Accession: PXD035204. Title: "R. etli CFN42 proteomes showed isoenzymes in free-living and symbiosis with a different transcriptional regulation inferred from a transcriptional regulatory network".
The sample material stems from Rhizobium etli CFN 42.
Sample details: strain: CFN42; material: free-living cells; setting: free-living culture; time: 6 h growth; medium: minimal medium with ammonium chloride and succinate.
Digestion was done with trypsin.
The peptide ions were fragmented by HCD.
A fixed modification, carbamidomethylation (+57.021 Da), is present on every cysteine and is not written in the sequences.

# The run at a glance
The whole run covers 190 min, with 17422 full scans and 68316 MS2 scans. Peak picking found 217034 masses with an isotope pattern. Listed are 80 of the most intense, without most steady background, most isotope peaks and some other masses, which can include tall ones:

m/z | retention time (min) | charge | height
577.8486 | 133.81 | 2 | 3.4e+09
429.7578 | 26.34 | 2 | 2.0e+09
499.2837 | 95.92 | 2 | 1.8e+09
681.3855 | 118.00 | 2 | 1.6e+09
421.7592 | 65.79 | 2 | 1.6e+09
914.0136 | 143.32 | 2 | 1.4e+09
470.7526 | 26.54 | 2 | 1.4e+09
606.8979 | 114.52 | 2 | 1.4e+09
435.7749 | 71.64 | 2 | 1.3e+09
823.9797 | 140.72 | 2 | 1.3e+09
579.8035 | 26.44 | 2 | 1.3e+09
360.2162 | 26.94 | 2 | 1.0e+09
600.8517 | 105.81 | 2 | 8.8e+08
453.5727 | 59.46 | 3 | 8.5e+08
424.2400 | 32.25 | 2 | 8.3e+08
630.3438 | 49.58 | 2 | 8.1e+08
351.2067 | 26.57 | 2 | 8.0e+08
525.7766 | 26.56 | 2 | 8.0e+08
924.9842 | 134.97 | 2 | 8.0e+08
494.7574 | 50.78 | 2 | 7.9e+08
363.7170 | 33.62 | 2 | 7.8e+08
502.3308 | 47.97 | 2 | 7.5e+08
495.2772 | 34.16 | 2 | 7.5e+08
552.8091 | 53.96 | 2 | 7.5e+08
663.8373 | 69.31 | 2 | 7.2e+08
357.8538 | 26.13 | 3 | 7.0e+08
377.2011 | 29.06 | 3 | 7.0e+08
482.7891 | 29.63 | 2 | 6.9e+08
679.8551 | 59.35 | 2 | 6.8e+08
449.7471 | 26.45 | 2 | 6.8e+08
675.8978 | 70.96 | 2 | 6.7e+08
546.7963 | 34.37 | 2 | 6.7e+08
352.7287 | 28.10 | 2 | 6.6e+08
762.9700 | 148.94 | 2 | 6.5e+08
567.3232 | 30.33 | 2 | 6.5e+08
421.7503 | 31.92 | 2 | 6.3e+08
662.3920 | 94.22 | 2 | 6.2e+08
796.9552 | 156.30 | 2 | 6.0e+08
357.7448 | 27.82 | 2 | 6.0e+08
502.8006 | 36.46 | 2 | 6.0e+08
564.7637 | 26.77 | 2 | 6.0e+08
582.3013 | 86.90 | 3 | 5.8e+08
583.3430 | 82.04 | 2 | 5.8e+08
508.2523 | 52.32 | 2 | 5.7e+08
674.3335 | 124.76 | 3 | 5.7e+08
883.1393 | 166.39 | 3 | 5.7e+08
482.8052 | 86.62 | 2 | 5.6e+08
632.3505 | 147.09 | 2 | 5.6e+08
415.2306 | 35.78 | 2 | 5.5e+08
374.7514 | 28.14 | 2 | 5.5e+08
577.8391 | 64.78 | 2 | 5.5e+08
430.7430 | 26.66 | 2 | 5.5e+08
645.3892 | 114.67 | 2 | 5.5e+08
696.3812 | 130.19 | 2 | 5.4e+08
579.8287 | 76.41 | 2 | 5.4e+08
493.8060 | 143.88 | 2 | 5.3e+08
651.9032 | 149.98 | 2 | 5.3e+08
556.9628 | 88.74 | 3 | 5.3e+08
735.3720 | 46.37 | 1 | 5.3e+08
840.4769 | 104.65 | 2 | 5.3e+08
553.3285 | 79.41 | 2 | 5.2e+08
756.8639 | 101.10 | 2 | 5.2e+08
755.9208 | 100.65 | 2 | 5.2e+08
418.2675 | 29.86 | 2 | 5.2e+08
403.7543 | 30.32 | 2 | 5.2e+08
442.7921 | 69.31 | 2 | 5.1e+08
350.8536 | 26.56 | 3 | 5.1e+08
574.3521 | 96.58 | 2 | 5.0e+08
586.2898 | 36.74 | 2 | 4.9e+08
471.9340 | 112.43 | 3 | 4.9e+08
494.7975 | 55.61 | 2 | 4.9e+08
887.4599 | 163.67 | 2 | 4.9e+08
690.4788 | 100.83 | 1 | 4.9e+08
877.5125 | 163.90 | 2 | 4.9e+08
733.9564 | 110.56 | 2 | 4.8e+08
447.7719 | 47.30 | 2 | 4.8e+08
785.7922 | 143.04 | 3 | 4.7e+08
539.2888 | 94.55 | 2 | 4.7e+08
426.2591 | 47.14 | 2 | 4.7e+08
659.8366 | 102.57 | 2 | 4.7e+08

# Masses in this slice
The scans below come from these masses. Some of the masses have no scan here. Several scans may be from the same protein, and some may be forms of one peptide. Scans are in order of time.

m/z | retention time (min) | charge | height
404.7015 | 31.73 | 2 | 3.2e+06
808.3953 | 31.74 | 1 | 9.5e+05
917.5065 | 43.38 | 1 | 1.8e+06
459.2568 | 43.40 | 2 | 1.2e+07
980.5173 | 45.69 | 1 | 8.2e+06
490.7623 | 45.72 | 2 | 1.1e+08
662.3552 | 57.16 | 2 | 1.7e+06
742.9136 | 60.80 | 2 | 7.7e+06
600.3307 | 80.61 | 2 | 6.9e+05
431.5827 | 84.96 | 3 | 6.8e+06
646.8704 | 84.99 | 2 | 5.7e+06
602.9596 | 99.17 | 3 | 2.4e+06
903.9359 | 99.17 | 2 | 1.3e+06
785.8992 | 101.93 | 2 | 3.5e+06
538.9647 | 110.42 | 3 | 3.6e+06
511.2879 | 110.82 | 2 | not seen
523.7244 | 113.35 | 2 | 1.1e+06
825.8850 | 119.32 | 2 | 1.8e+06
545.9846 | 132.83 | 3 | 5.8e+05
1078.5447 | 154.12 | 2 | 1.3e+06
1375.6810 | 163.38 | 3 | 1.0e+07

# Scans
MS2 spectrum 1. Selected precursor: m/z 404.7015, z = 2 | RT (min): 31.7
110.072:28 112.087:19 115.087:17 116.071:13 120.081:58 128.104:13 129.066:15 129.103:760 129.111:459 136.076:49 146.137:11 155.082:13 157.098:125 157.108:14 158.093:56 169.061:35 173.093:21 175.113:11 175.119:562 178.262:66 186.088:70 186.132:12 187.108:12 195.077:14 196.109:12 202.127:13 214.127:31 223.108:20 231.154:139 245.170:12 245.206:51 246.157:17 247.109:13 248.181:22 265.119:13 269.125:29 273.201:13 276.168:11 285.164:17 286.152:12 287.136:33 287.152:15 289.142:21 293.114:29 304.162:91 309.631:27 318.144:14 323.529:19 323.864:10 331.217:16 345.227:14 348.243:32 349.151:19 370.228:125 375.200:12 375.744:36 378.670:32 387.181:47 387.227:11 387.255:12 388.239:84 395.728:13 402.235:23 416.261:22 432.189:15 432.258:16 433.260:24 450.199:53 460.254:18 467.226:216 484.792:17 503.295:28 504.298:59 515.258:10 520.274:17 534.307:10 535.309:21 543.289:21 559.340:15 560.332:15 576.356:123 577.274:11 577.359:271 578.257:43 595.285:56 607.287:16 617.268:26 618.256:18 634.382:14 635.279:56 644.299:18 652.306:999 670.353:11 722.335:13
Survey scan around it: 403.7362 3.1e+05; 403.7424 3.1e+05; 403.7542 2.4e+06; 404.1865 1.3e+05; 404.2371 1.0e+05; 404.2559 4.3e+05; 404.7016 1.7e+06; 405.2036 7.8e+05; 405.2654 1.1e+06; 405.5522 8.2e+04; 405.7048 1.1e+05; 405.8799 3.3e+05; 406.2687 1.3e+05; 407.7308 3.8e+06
Best hit: GVGQYER
Estimated confidence: confident
Alternatives: none found
Peak assignments: 112.09 is R-17 immonium, 129.10 is a2, 136.08 is Y immonium, 157.10 is b2, 157.11 is y1-18, 158.09 is y1-17, 175.12 is y1, 186.09 is internal GQ, 196.11 is b3-18, 265.12 is internal YE-28, 286.15 is y2-18, 287.14 is y2-17, 289.14 is y4-18^2+, 293.11 is internal YE, 304.16 is y2, 318.14 is y5-17^2+, 349.15 is internal GQY, 450.20 is y3-17, 467.23 is y3, 577.27 is y4-18, 578.26 is y4-17, 595.29 is y4, 635.28 is y5-17, 652.31 is y5

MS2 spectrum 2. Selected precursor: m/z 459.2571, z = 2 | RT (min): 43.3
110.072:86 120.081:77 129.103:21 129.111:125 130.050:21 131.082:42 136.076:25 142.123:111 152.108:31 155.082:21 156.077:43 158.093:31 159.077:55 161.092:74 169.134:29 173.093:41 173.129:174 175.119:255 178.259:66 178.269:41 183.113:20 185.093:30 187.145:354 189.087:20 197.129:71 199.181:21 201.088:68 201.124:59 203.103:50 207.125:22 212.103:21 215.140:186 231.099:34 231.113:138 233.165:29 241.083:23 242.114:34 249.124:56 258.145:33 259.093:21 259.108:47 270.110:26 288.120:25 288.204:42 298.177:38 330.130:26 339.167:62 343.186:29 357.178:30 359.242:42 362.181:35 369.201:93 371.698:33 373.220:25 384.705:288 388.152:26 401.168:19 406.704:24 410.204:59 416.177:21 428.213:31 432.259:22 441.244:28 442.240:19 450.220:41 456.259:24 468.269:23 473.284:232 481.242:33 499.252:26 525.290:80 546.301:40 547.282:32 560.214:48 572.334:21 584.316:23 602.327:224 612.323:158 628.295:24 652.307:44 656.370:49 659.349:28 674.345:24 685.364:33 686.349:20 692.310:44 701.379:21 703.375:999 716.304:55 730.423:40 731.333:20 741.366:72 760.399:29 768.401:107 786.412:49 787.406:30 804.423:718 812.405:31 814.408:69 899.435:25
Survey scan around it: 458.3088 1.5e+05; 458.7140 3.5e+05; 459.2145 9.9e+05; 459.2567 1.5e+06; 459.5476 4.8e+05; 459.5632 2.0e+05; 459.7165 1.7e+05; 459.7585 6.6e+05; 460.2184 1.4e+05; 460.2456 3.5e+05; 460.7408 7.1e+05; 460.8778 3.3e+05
Best hit: ITTENALR
Estimated confidence: confident
Alternatives: none found
Peak assignments: 158.09 is y1-17, 175.12 is y1, 185.09 is internal TT-18, 187.15 is a2, 197.13 is b2-18, 203.10 is internal TT, 215.14 is b2, 231.10 is internal TE, 288.20 is y2, 298.18 is b3-18, 343.19 is y6-18^2+, 359.24 is y3, 416.18 is internal TENA, 428.21 is internal ENAL, 456.26 is y4-17, 473.28 is y4, 584.32 is y5-18, 602.33 is y5, 685.36 is y6-18, 686.35 is y6-17, 703.38 is y6, 786.41 is y7-18, 804.42 is y7
Likely interfering peptide: EFEASAESGVGHR (3+, m/z 459.21): 369.20 is y3, 468.27 is y4, 525.29 is y5, 612.32 is y6, 741.37 is y7, 812.41 is y8, 899.44 is y9

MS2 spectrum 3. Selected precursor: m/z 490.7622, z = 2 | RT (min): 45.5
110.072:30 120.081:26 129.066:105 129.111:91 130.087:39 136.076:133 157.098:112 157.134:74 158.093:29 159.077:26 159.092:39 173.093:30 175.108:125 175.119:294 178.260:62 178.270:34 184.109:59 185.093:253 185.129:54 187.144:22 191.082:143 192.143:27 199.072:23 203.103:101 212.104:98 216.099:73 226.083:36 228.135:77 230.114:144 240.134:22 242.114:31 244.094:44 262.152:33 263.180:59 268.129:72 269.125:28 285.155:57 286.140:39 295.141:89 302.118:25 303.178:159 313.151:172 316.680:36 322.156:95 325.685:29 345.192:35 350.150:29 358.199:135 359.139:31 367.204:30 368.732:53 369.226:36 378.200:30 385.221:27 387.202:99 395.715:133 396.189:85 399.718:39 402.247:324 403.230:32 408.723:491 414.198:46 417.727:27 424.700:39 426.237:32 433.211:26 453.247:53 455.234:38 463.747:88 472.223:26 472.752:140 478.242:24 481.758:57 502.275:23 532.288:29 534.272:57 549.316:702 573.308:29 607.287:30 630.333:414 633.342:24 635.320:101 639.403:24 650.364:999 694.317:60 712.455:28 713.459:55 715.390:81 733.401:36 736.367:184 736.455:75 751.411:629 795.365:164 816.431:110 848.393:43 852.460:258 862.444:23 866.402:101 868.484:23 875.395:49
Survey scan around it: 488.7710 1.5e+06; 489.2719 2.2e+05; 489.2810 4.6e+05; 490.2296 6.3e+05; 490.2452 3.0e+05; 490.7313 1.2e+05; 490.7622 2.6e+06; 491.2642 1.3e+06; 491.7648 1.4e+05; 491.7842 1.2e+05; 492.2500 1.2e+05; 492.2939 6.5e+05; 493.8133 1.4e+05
Best hit: GATTTFVQR
Estimated confidence: confident
Alternatives: none found
Peak assignments: 120.08 is F immonium, 129.07 is b2, 158.09 is y1-17, 173.09 is internal AT, 175.11 is internal TT-28, 175.12 is y1, 185.09 is internal TT-18, 203.10 is internal TT, 212.10 is b3-18, 228.14 is internal VQ, 230.11 is b3, 303.18 is y2, 313.15 is b4-18, 316.68 is y5-18^2+, 325.69 is y5^2+, 367.20 is y6-18^2+, 385.22 is y3-17, 402.25 is y3, 414.20 is b5-18, 417.73 is y7-18^2+, 453.25 is y8-18^2+, 481.76 is precursor-18^2+, 532.29 is y4-17, 549.32 is y4, 633.34 is y5-17, 650.36 is y5, 733.40 is y6-18, 751.41 is y6, 852.46 is y7

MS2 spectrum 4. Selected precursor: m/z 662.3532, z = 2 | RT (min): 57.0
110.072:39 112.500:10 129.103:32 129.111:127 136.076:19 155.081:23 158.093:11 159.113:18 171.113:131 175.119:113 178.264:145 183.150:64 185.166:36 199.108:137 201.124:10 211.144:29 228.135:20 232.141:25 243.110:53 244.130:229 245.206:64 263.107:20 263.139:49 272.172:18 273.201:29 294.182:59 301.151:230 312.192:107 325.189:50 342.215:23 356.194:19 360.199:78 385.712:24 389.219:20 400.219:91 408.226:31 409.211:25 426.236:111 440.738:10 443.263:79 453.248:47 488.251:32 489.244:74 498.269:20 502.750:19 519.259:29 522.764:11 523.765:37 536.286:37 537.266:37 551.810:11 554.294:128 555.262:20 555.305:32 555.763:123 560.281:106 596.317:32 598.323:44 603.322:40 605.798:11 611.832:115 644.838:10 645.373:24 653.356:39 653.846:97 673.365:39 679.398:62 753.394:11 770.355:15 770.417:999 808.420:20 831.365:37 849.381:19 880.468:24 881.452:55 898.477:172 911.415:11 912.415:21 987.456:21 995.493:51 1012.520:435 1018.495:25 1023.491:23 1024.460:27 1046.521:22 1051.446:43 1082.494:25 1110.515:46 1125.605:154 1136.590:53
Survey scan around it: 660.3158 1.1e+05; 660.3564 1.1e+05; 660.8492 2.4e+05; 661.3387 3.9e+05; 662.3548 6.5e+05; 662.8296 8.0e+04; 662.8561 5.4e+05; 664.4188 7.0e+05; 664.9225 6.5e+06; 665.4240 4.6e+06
Best hit: TPINQPIAEQGR
Estimated confidence: confident
Alternatives: none found
Peak assignments: 158.09 is y1-17, 171.11 is a2, 175.12 is y1, 183.15 is internal PI-28, 199.11 is b2, 211.14 is internal PI, 228.14 is internal IN, 232.14 is y2, 243.11 is internal NQ, 294.18 is b3-18, 312.19 is b3, 325.19 is internal PIN, 356.19 is internal INQ, 360.20 is y3, 385.71 is y7^2+, 408.23 is b4-18, 409.21 is b4-17, 426.24 is b4, 440.74 is y8-18^2+, 453.25 is internal PINQ, 489.24 is y4, 536.29 is b5-18, 537.27 is b5-17, 554.29 is b5, 560.28 is y5, 603.32 is y11-17^2+, 611.83 is y11^2+, 653.36 is precursor-18^2+, 653.85 is precursor-17^2+, 673.37 is y6, 753.39 is y7-17, 770.42 is y7, 880.47 is y8-18, 881.45 is y8-17, 898.48 is y8, 995.49 is y9-17, 1012.52 is y9, 1125.61 is y10

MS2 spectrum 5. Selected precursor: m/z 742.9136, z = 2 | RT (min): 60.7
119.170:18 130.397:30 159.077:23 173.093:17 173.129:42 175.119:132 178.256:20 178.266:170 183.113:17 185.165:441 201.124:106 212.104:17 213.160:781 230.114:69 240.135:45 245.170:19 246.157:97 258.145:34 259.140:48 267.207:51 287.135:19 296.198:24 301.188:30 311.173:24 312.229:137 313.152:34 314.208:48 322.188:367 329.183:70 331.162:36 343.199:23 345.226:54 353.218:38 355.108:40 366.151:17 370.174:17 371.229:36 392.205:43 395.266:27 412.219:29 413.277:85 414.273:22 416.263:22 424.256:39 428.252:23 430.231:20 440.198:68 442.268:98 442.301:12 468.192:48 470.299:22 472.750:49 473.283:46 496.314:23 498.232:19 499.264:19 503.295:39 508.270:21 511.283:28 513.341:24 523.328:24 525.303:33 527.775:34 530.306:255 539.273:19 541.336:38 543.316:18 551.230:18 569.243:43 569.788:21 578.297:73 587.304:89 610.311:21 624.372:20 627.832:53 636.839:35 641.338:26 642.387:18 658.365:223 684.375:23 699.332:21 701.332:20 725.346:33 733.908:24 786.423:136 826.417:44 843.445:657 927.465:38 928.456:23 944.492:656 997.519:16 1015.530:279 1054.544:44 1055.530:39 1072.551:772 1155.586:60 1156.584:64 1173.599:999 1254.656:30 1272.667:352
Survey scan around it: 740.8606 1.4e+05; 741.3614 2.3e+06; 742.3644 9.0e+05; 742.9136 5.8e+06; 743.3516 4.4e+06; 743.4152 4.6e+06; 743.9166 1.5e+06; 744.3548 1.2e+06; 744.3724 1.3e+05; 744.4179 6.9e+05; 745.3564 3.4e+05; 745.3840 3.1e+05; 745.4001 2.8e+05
Best hit: VLVTGATGQQGGAVAR
Estimated confidence: confident
Alternatives: none found
Peak assignments: 159.08 is internal TG, 173.09 is internal AT, 173.13 is internal VT-28, 175.12 is y1, 183.11 is internal VT-18, 185.17 is a2, 201.12 is internal VT, 212.10 is internal TGA-18, 213.16 is b2, 230.11 is internal TGA, 240.14 is internal VTG-18, 246.16 is y2, 258.15 is internal VTG, 287.14 is internal TGQ, 296.20 is internal LVT-18, 312.23 is b3, 314.21 is internal LVT, 329.18 is internal VTGA, 331.16 is internal TGAT, 345.23 is y3, 371.23 is internal LVTG, 395.27 is b4-18, 413.28 is b4, 416.26 is y4, 442.30 is a5, 470.30 is b5, 472.75 is y10^2+, 473.28 is y5, 499.26 is y11-18^2+, 508.27 is y11^2+, 513.34 is a6, 523.33 is b6-18, 527.78 is y12-18^2+, 530.31 is y6, 541.34 is b6, 578.30 is y13-18^2+, 587.30 is y13^2+, 624.37 is b7-18, 627.83 is y14-18^2+, 636.84 is y14^2+, 641.34 is y7-17, 642.39 is b7, 658.37 is y7, 684.38 is y15-18^2+, 733.91 is precursor-18^2+, 786.42 is y8, 826.42 is y9-17, 843.45 is y9, 927.47 is y10-17, 944.49 is y10, 997.52 is y11-18, 1015.53 is y11, 1054.54 is y12-18, 1055.53 is y12-17, 1072.55 is y12, 1155.59 is y13-18, 1156.58 is y13-18 isotope, 1173.60 is y13, 1254.66 is y14-18, 1272.67 is y14

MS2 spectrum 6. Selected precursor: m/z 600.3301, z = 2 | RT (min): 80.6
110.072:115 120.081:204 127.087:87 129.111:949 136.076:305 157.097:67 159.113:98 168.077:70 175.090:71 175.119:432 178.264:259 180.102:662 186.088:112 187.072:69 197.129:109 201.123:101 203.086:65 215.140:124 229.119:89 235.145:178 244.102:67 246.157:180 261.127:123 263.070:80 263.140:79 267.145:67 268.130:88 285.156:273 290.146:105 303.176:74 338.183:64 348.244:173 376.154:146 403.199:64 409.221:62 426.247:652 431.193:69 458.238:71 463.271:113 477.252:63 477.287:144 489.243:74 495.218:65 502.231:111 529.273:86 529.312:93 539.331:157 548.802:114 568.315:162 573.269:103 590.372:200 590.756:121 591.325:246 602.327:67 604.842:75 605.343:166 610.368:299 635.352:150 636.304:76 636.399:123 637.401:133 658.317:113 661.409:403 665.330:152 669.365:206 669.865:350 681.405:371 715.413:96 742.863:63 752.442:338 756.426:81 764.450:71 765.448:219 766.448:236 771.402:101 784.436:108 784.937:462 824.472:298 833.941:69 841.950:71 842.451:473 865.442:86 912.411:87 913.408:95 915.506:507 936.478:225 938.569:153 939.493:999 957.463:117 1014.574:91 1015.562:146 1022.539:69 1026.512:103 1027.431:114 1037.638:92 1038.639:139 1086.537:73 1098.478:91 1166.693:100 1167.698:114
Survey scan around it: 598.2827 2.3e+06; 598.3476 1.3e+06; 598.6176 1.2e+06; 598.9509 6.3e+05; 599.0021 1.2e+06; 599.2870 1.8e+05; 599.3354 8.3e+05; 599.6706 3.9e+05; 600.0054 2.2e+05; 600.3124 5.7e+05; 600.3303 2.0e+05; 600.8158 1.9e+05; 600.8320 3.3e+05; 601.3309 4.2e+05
Best hit: QGVYAAALPPGR
Estimated confidence: confident
Alternatives: none found
Peak assignments: 136.08 is Y immonium, 168.08 is b2-18, 175.12 is y1, 186.09 is b2, 267.15 is b3-18, 268.13 is b3-17, 285.16 is b3, 409.22 is y4-17, 426.25 is y4, 431.19 is b4-17, 502.23 is b5-17, 539.33 is y5, 573.27 is b6-17, 591.33 is precursor-18^2+, 610.37 is y6, 681.41 is y7, 752.44 is y8, 915.51 is y9, 1014.57 is y10

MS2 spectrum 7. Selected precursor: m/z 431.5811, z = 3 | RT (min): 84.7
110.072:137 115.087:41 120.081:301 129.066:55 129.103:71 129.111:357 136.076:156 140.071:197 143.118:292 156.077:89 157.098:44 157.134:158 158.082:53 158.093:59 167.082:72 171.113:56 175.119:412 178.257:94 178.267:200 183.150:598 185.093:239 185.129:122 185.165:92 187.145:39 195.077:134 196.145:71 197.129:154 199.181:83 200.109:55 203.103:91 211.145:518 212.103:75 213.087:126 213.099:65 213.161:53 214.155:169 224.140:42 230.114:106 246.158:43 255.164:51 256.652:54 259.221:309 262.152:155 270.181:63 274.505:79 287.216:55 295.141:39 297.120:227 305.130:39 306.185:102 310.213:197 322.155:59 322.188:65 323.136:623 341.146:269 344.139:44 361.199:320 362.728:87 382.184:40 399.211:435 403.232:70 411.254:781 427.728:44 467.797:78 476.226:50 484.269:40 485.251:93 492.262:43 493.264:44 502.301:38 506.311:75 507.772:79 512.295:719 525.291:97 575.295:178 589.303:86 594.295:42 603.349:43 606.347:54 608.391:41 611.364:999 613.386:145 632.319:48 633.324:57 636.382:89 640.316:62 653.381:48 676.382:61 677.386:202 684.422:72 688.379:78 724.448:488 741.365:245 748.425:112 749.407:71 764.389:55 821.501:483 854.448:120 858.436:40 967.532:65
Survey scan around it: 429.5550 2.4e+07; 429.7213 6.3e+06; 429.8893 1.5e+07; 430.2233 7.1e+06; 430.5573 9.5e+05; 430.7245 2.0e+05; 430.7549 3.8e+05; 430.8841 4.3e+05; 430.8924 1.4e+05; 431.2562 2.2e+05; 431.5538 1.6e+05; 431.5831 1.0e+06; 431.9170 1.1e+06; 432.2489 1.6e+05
Best hit: ETQLPLVIHSR
Estimated confidence: confident
Alternatives: none found
Peak assignments: 110.07 is H immonium, 158.09 is y1-17, 175.12 is y1, 200.11 is y3^2+, 203.10 is a2, 213.09 is b2-18, 256.65 is y4^2+, 262.15 is y2, 306.19 is y5^2+, 310.21 is internal PLV, 341.15 is b3-18, 362.73 is y6^2+, 382.18 is y3-17, 399.21 is y3, 411.25 is y7^2+, 467.80 is y8^2+, 512.30 is y4, 611.36 is y5, 724.45 is y6, 821.50 is y7

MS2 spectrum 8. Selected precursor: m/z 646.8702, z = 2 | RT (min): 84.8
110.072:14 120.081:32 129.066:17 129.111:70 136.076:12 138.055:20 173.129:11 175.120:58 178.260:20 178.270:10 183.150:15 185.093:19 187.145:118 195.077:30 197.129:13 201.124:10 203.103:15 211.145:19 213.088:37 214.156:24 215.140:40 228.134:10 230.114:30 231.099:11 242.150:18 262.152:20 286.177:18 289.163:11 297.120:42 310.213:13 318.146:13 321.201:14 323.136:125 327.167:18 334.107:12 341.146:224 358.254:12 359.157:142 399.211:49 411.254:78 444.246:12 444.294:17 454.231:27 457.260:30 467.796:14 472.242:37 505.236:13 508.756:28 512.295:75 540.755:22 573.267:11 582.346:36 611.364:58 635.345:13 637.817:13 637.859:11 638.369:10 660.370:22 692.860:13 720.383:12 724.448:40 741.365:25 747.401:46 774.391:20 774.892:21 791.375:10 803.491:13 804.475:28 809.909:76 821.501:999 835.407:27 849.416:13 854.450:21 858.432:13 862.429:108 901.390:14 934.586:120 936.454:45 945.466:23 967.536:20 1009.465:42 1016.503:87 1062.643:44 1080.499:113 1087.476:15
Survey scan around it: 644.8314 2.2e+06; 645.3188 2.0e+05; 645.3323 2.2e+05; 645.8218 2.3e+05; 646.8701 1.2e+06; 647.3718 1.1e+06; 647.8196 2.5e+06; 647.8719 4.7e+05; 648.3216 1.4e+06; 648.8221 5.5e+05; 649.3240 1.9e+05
The same neutral mass as scan 7, in a different charge state and at about the same time. Shared peaks include that scan's y2, y3, y4, y5, y6, y7, y7^2+ and y8^2+.
Best hit: ETQLPLVIHSR
Estimated confidence: confident
Alternatives: none found
Peak assignments: 110.07 is H immonium, 175.12 is y1, 183.15 is internal LP-28, 203.10 is a2, 211.15 is internal LP, 213.09 is b2-18, 214.16 is internal QL-28, 230.11 is internal TQ, 231.10 is b2, 242.15 is internal QL, 262.15 is y2, 310.21 is internal PLV, 341.15 is b3-18, 359.16 is b3, 399.21 is y3, 411.25 is y7^2+, 444.25 is a4, 454.23 is b4-18, 467.80 is y8^2+, 472.24 is b4, 512.30 is y4, 582.35 is y10^2+, 611.36 is y5, 724.45 is y6, 803.49 is y7-18, 804.48 is y7-17, 821.50 is y7, 934.59 is y8, 1062.64 is y9
Likely interfering peptide: TIAM[Oxidation]DSSEGLVR (2+, m/z 647.82): 215.14 is b2, 286.18 is b3, 444.29 is y4, 660.37 is y6, 747.40 is y7, 862.43 is y8, 1009.47 is y9, 1080.50 is y10

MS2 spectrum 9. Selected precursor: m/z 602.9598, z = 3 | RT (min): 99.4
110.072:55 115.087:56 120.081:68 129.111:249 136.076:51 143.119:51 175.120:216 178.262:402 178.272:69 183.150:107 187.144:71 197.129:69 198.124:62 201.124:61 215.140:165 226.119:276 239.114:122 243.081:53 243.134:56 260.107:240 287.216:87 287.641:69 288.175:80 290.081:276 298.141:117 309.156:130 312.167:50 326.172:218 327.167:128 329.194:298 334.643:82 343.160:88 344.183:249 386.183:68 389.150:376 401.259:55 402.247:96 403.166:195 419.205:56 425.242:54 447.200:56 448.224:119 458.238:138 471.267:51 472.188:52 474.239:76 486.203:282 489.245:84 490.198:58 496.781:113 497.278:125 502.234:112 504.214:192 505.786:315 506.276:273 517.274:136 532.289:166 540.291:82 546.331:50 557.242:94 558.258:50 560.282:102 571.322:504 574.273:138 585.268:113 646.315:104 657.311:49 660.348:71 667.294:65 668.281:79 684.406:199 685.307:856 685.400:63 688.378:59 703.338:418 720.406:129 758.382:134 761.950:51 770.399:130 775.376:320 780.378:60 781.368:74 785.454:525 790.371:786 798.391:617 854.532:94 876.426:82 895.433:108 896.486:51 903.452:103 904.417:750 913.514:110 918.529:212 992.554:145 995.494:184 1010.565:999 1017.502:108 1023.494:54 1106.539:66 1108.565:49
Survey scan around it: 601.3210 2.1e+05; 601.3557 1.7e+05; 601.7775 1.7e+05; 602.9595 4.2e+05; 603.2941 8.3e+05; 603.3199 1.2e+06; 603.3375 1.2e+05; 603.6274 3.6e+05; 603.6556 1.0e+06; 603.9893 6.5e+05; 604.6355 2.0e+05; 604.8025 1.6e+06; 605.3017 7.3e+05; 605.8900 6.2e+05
Best hit: RFDIAGDELSGEDQVR
Estimated confidence: confident
Alternatives: none found
Peak assignments: 120.08 is F immonium, 175.12 is y1, 343.16 is internal DQV, 402.25 is y3, 419.21 is b3, 517.27 is y4, 532.29 is b4, 646.32 is y5, 660.35 is b6, 703.34 is y6, 775.38 is b7, 790.37 is y7, 876.43 is a8, 903.45 is y8, 904.42 is b8, 1017.50 is b9
Likely interfering peptide: THFGNQIPQTIIEPGR (3+, m/z 603.32): 239.11 is b2, 329.19 is y3, 386.18 is b3, 458.24 is y4, 571.32 is y5, 684.41 is y6, 685.31 is b6, 785.45 is y7, 798.39 is b7, 913.51 is y8, 1010.57 is y9

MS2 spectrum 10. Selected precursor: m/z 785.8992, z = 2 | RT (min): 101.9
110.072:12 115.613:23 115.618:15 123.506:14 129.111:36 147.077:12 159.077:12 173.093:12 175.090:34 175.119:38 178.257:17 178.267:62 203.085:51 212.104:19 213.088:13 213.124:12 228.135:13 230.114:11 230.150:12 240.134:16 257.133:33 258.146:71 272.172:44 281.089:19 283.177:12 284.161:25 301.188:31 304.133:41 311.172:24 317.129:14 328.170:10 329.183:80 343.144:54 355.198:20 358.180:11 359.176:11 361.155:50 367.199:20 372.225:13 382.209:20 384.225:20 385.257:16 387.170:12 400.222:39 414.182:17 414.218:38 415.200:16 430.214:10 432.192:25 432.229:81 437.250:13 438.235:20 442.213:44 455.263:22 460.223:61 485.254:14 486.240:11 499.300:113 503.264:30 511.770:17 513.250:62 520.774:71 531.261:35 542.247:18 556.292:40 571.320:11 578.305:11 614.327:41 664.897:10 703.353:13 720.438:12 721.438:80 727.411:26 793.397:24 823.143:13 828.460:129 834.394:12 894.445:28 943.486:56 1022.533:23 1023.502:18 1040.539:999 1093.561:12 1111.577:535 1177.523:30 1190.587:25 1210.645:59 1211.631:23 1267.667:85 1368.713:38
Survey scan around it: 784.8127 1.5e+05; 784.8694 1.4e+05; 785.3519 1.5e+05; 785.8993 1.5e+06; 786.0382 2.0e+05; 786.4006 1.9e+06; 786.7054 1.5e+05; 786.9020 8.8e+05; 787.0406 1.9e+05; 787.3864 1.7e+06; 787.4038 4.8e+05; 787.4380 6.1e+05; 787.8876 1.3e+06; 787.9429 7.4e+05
Best hit: MATGVAPDTLDVQPR
Estimated confidence: confident
Alternatives: none found
Peak assignments: 159.08 is internal TG, 173.09 is internal AT, 175.09 is a2, 175.12 is y1, 203.09 is b2, 212.10 is internal ATG-18, 213.09 is internal PD, 228.14 is internal VQ, 230.11 is internal ATG, 240.13 is internal TGV-18, 258.15 is internal TGV, 272.17 is y2, 304.13 is b3, 329.18 is internal ATGV, 343.14 is b4-18, 361.16 is b4, 432.23 is a5, 442.21 is b5-18, 460.22 is b5, 499.30 is y4, 503.26 is a6, 511.77 is y9-18^2+, 513.25 is b6-18, 520.77 is y9^2+, 531.26 is b6, 542.25 is internal PDTLD, 556.29 is y10^2+, 614.33 is y5, 727.41 is y6, 828.46 is y7, 943.49 is y8, 1022.53 is y9-18, 1040.54 is y9, 1093.56 is y10-18, 1111.58 is y10, 1210.65 is y11, 1267.67 is y12, 1368.71 is y13

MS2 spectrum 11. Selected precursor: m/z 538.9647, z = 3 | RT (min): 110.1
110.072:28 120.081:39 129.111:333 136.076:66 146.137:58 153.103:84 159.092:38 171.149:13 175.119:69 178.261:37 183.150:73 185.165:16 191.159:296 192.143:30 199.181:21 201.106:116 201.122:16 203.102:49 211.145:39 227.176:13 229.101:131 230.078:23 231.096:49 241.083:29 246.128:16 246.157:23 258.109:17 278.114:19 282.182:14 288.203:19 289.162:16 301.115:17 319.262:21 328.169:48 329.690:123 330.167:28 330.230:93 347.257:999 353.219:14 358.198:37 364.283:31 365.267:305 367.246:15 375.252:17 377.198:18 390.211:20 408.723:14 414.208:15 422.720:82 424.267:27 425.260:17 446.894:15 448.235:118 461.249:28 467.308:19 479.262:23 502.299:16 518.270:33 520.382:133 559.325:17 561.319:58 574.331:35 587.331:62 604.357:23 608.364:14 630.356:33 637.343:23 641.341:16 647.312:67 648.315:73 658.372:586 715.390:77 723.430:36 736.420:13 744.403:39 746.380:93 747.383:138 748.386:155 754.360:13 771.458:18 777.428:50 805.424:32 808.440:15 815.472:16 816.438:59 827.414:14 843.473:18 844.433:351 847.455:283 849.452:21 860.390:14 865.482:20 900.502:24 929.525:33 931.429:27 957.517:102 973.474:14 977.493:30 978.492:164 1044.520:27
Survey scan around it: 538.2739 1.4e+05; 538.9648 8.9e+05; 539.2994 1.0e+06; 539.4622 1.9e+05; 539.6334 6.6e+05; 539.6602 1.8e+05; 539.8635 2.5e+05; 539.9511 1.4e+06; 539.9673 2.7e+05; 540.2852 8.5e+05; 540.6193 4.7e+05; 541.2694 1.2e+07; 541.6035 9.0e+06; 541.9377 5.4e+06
Best hit: RPIGYQELPIAAMR
Estimated confidence: confident
Alternatives: none found
Peak assignments: 136.08 is Y immonium, 175.12 is y1, 282.18 is internal PIA, 329.69 is y6^2+, 353.22 is internal PIAA, 358.20 is b6^2+, 367.25 is b3, 377.20 is y3, 414.21 is b7-17^2+, 422.72 is b7^2+, 424.27 is b4, 448.24 is y4, 479.26 is b8^2+, 561.32 is y5, 587.33 is b5, 641.34 is y6-17, 658.37 is y6, 715.39 is b6, 771.46 is y7, 816.44 is a7, 827.41 is b7-17, 844.43 is b7, 900.50 is y8, 929.53 is a8, 957.52 is b8

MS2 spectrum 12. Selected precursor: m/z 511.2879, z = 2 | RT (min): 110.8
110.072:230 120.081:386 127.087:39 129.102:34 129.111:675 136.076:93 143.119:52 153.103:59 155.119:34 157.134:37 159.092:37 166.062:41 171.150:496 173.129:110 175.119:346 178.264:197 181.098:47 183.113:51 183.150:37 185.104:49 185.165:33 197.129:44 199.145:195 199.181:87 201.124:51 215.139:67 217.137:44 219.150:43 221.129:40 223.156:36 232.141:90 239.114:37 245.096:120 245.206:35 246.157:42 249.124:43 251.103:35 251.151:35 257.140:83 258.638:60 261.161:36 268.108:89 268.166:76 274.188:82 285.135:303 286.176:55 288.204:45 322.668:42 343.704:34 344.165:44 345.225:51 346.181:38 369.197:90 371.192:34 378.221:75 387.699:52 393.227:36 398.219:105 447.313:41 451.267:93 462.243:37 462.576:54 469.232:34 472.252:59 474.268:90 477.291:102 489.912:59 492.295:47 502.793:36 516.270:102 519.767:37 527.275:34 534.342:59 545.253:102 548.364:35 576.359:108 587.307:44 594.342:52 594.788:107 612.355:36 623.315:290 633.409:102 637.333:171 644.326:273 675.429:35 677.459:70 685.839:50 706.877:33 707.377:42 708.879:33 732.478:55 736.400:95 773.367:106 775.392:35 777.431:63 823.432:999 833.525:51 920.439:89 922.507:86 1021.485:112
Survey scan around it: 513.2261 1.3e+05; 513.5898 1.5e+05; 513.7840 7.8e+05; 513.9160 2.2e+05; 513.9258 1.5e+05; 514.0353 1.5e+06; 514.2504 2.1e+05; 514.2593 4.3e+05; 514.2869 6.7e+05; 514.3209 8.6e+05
Best hit: VVSIGDYIR
Estimated confidence: confident
Alternatives: none found
Peak assignments: 136.08 is Y immonium, 171.15 is a2, 175.12 is y1, 199.15 is b2, 268.17 is b3-18, 286.18 is b3, 288.20 is y2, 451.27 is y3, 623.32 is y5, 736.40 is y6, 823.43 is y7, 922.51 is y8

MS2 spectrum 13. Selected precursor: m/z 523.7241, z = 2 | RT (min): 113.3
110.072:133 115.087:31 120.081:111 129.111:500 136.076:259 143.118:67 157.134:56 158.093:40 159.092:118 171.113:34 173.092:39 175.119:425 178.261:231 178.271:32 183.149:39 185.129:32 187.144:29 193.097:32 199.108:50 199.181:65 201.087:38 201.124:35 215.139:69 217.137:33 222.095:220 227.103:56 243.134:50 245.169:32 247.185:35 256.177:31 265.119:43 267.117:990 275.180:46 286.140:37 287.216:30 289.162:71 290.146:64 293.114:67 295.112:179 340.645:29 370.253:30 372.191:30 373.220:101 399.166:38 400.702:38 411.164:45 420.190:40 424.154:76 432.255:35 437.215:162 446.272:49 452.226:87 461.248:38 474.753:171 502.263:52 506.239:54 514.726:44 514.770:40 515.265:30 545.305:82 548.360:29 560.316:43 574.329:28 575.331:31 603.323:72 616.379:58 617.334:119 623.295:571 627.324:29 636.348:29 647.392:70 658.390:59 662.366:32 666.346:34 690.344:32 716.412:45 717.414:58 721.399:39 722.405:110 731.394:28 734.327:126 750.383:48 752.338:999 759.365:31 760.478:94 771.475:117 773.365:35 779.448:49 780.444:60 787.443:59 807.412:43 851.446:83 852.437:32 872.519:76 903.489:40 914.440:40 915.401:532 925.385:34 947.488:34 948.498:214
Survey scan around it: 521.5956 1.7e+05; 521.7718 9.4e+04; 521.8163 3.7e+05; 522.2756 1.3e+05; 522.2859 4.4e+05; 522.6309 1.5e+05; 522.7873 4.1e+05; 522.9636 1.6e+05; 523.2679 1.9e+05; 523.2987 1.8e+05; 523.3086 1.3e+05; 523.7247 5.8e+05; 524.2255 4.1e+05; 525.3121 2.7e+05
Best hit: MYEWFDR
Estimated confidence: confident
Alternatives: none found
Peak assignments: 120.08 is F immonium, 136.08 is Y immonium, 158.09 is y1-17, 159.09 is W immonium, 175.12 is y1, 265.12 is internal YE-28, 267.12 is a2, 290.15 is y2, 293.11 is internal YE, 295.11 is b2, 420.19 is y3-17, 424.15 is b3, 437.22 is y3, 623.30 is y4, 734.33 is y5-18, 752.34 is y5, 915.40 is y6

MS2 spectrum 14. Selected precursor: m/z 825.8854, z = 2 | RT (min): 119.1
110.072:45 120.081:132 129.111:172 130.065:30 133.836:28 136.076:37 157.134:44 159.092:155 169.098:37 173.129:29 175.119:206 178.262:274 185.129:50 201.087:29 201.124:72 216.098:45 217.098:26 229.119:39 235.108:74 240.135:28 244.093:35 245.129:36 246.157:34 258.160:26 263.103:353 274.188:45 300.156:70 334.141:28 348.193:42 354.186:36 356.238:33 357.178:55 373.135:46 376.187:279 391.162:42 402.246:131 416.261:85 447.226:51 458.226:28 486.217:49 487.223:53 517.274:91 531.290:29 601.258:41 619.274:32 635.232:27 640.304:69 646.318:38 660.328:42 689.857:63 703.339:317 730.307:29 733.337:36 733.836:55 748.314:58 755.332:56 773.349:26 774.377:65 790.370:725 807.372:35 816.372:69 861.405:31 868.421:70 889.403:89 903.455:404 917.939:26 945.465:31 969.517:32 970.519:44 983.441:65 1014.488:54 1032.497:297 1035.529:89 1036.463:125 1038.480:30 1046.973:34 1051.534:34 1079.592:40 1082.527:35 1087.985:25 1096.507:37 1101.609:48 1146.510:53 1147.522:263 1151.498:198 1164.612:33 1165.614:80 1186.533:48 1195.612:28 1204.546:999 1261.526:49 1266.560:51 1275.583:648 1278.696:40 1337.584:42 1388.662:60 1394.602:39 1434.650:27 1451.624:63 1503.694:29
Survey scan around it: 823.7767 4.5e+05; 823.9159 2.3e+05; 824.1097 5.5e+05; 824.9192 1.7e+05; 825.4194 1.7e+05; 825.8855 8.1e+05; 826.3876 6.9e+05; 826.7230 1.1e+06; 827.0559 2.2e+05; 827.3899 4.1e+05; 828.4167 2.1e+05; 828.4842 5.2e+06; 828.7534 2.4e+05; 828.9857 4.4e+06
Against scan 9, the neutral mass is about 156.10 Da lighter. Recurring here: that scan's y1, y3, y4, y5, y6, y7 and y8. Shifted by that mass: that scan's b3 to 263.10 (b2 here), b4 to 376.19 (b3 here), b7 to 619.27 (b6 here), b8 to 748.31 (b7 here), b9 to 861.41 (b8 here).
Best hit: FDIAGDELSGEDQVR
Estimated confidence: confident
Alternatives: none found
Peak assignments: 120.08 is F immonium, 157.13 is internal IA-28, 173.13 is internal LS-28, 175.12 is y1, 185.13 is internal IA, 201.12 is internal LS, 216.10 is internal DQ-28, 229.12 is internal DI, 235.11 is a2, 244.09 is internal DQ, 263.10 is b2, 274.19 is y2, 300.16 is internal DIA, 348.19 is a3, 357.18 is internal DIAG, 373.14 is internal EDQ, 376.19 is b3, 402.25 is y3, 447.23 is b4, 517.27 is y4, 601.26 is b6-18, 619.27 is b6, 646.32 is y5, 703.34 is y6, 730.31 is b7-18, 748.31 is b7, 773.35 is y7-17, 790.37 is y7, 861.41 is b8, 903.46 is y8, 1014.49 is y9-18, 1032.50 is y9, 1147.52 is y10, 1186.53 is y11-18, 1204.55 is y11, 1275.58 is y12, 1388.66 is y13, 1503.69 is y14

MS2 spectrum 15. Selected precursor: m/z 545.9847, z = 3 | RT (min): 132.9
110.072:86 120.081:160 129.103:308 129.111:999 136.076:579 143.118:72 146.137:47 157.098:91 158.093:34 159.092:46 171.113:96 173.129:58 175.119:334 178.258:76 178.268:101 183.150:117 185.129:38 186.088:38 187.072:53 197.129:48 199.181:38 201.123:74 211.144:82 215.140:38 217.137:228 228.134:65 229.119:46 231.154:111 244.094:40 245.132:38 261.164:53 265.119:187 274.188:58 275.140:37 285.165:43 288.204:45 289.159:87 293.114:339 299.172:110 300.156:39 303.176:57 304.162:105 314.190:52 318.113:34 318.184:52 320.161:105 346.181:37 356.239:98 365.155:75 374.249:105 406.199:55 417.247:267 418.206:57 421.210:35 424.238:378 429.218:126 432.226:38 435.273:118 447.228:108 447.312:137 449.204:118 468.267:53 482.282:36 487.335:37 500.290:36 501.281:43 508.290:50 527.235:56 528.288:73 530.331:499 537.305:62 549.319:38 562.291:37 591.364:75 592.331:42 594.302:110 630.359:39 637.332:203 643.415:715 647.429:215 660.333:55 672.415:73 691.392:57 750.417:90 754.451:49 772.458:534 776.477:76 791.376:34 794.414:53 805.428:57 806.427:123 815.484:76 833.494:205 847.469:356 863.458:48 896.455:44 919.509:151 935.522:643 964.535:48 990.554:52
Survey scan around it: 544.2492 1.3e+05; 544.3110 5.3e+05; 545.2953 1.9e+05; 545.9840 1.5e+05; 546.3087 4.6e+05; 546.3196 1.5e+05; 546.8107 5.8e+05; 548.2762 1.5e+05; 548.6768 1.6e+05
Best hit: not identified
Part of the spectrum fits: GVYEILLER (2+, m/z 546.31): 157.10 is b2, 175.12 is y1, 304.16 is y2, 320.16 is b3, 417.25 is y3, 449.20 is b4, 530.33 is y4, 562.29 is b5, 643.42 is y5, 772.46 is y6, 935.52 is y7

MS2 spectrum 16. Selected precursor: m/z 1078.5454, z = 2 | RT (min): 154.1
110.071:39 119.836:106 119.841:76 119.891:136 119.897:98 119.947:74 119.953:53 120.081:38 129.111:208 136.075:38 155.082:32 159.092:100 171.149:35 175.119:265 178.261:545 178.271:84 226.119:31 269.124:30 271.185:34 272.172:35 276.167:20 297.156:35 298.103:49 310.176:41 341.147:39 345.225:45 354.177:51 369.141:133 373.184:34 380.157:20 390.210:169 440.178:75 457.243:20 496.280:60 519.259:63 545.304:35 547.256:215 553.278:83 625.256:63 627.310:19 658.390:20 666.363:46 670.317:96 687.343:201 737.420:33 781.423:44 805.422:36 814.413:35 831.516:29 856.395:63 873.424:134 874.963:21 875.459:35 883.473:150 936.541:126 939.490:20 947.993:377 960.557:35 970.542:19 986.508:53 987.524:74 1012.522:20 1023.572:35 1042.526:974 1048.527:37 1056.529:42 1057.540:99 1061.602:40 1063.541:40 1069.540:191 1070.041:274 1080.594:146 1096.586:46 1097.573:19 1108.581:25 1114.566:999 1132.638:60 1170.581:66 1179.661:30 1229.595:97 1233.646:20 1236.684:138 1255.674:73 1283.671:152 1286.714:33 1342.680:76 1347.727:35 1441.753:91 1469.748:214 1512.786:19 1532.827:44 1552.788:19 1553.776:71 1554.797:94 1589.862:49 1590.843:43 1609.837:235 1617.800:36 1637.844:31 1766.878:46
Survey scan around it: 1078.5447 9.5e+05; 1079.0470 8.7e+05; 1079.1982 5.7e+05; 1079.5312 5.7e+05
Best hit: not identified

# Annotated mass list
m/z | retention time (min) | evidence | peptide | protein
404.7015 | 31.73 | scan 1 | GVGQYER | tsaD
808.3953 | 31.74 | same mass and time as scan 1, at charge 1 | GVGQYER | tsaD
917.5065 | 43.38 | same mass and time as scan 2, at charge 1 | ITTENALR | Deoxyribonuclease protein, TatD family (Q2K897)
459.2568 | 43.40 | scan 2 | ITTENALR | Deoxyribonuclease protein, TatD family (Q2K897)
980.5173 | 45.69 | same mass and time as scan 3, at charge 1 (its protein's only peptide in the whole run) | GATTTFVQR | Probable sulfate uptake ABC transporter, substrate-binding protein (Q2K0P9) (rests on one peptide)
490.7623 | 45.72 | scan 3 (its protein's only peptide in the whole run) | GATTTFVQR | Probable sulfate uptake ABC transporter, substrate-binding protein (Q2K0P9) (rests on one peptide)
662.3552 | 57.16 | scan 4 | TPINQPIAEQGR | gguB
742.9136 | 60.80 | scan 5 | VLVTGATGQQGGAVAR | Hypothetical conserved protein (Q2K759)
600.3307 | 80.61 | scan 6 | QGVYAAALPPGR | Hypothetical conserved protein (Q2K759)
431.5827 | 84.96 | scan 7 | ETQLPLVIHSR | Deoxyribonuclease protein, TatD family (Q2K897)
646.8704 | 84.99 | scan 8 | ETQLPLVIHSR | Deoxyribonuclease protein, TatD family (Q2K897)
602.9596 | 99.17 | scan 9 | RFDIAGDELSGEDQVR | Hypothetical conserved protein (Q2K759)
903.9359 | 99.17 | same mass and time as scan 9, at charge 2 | RFDIAGDELSGEDQVR | Hypothetical conserved protein (Q2K759)
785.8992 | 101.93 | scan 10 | MATGVAPDTLDVQPR | tsaD
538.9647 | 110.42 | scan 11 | RPIGYQELPIAAMR | Hypothetical conserved protein (Q2K759)
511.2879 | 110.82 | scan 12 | VVSIGDYIR | gguB
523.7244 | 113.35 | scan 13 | MYEWFDR | Hypothetical conserved protein (Q2K759)
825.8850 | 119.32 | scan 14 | FDIAGDELSGEDQVR | Hypothetical conserved protein (Q2K759)
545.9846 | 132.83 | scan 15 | unknown | -
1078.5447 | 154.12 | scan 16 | unknown | -
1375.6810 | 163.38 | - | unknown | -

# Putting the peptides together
- Scans 1 and 10: 2 peptides of tRNA N6-adenosine threonylcarbamoyltransferase (tsaD, Q2K3D7). These scans cover residues 154-160 and 329-343 of its 365 residues.
- Scans 2, 7 and 8: 2 peptides of Deoxyribonuclease protein, TatD family (RHE_CH02156, Q2K897). These scans cover residues 89-99 and 213-220 of its 228 residues.
- Scans 4 and 12: 2 peptides of Xylose transport system permease protein XylH (gguB, Q2K5F7). These scans cover residues 2-22 of its 403 residues.
- Scans 5, 6, 9, 11, 13 and 14: 6 peptides of Hypothetical conserved protein (RHE_CH02553, Q2K759). These scans cover residues 7-22, 164-175, 203-218, 226-239 and 248-254 of its 293 residues.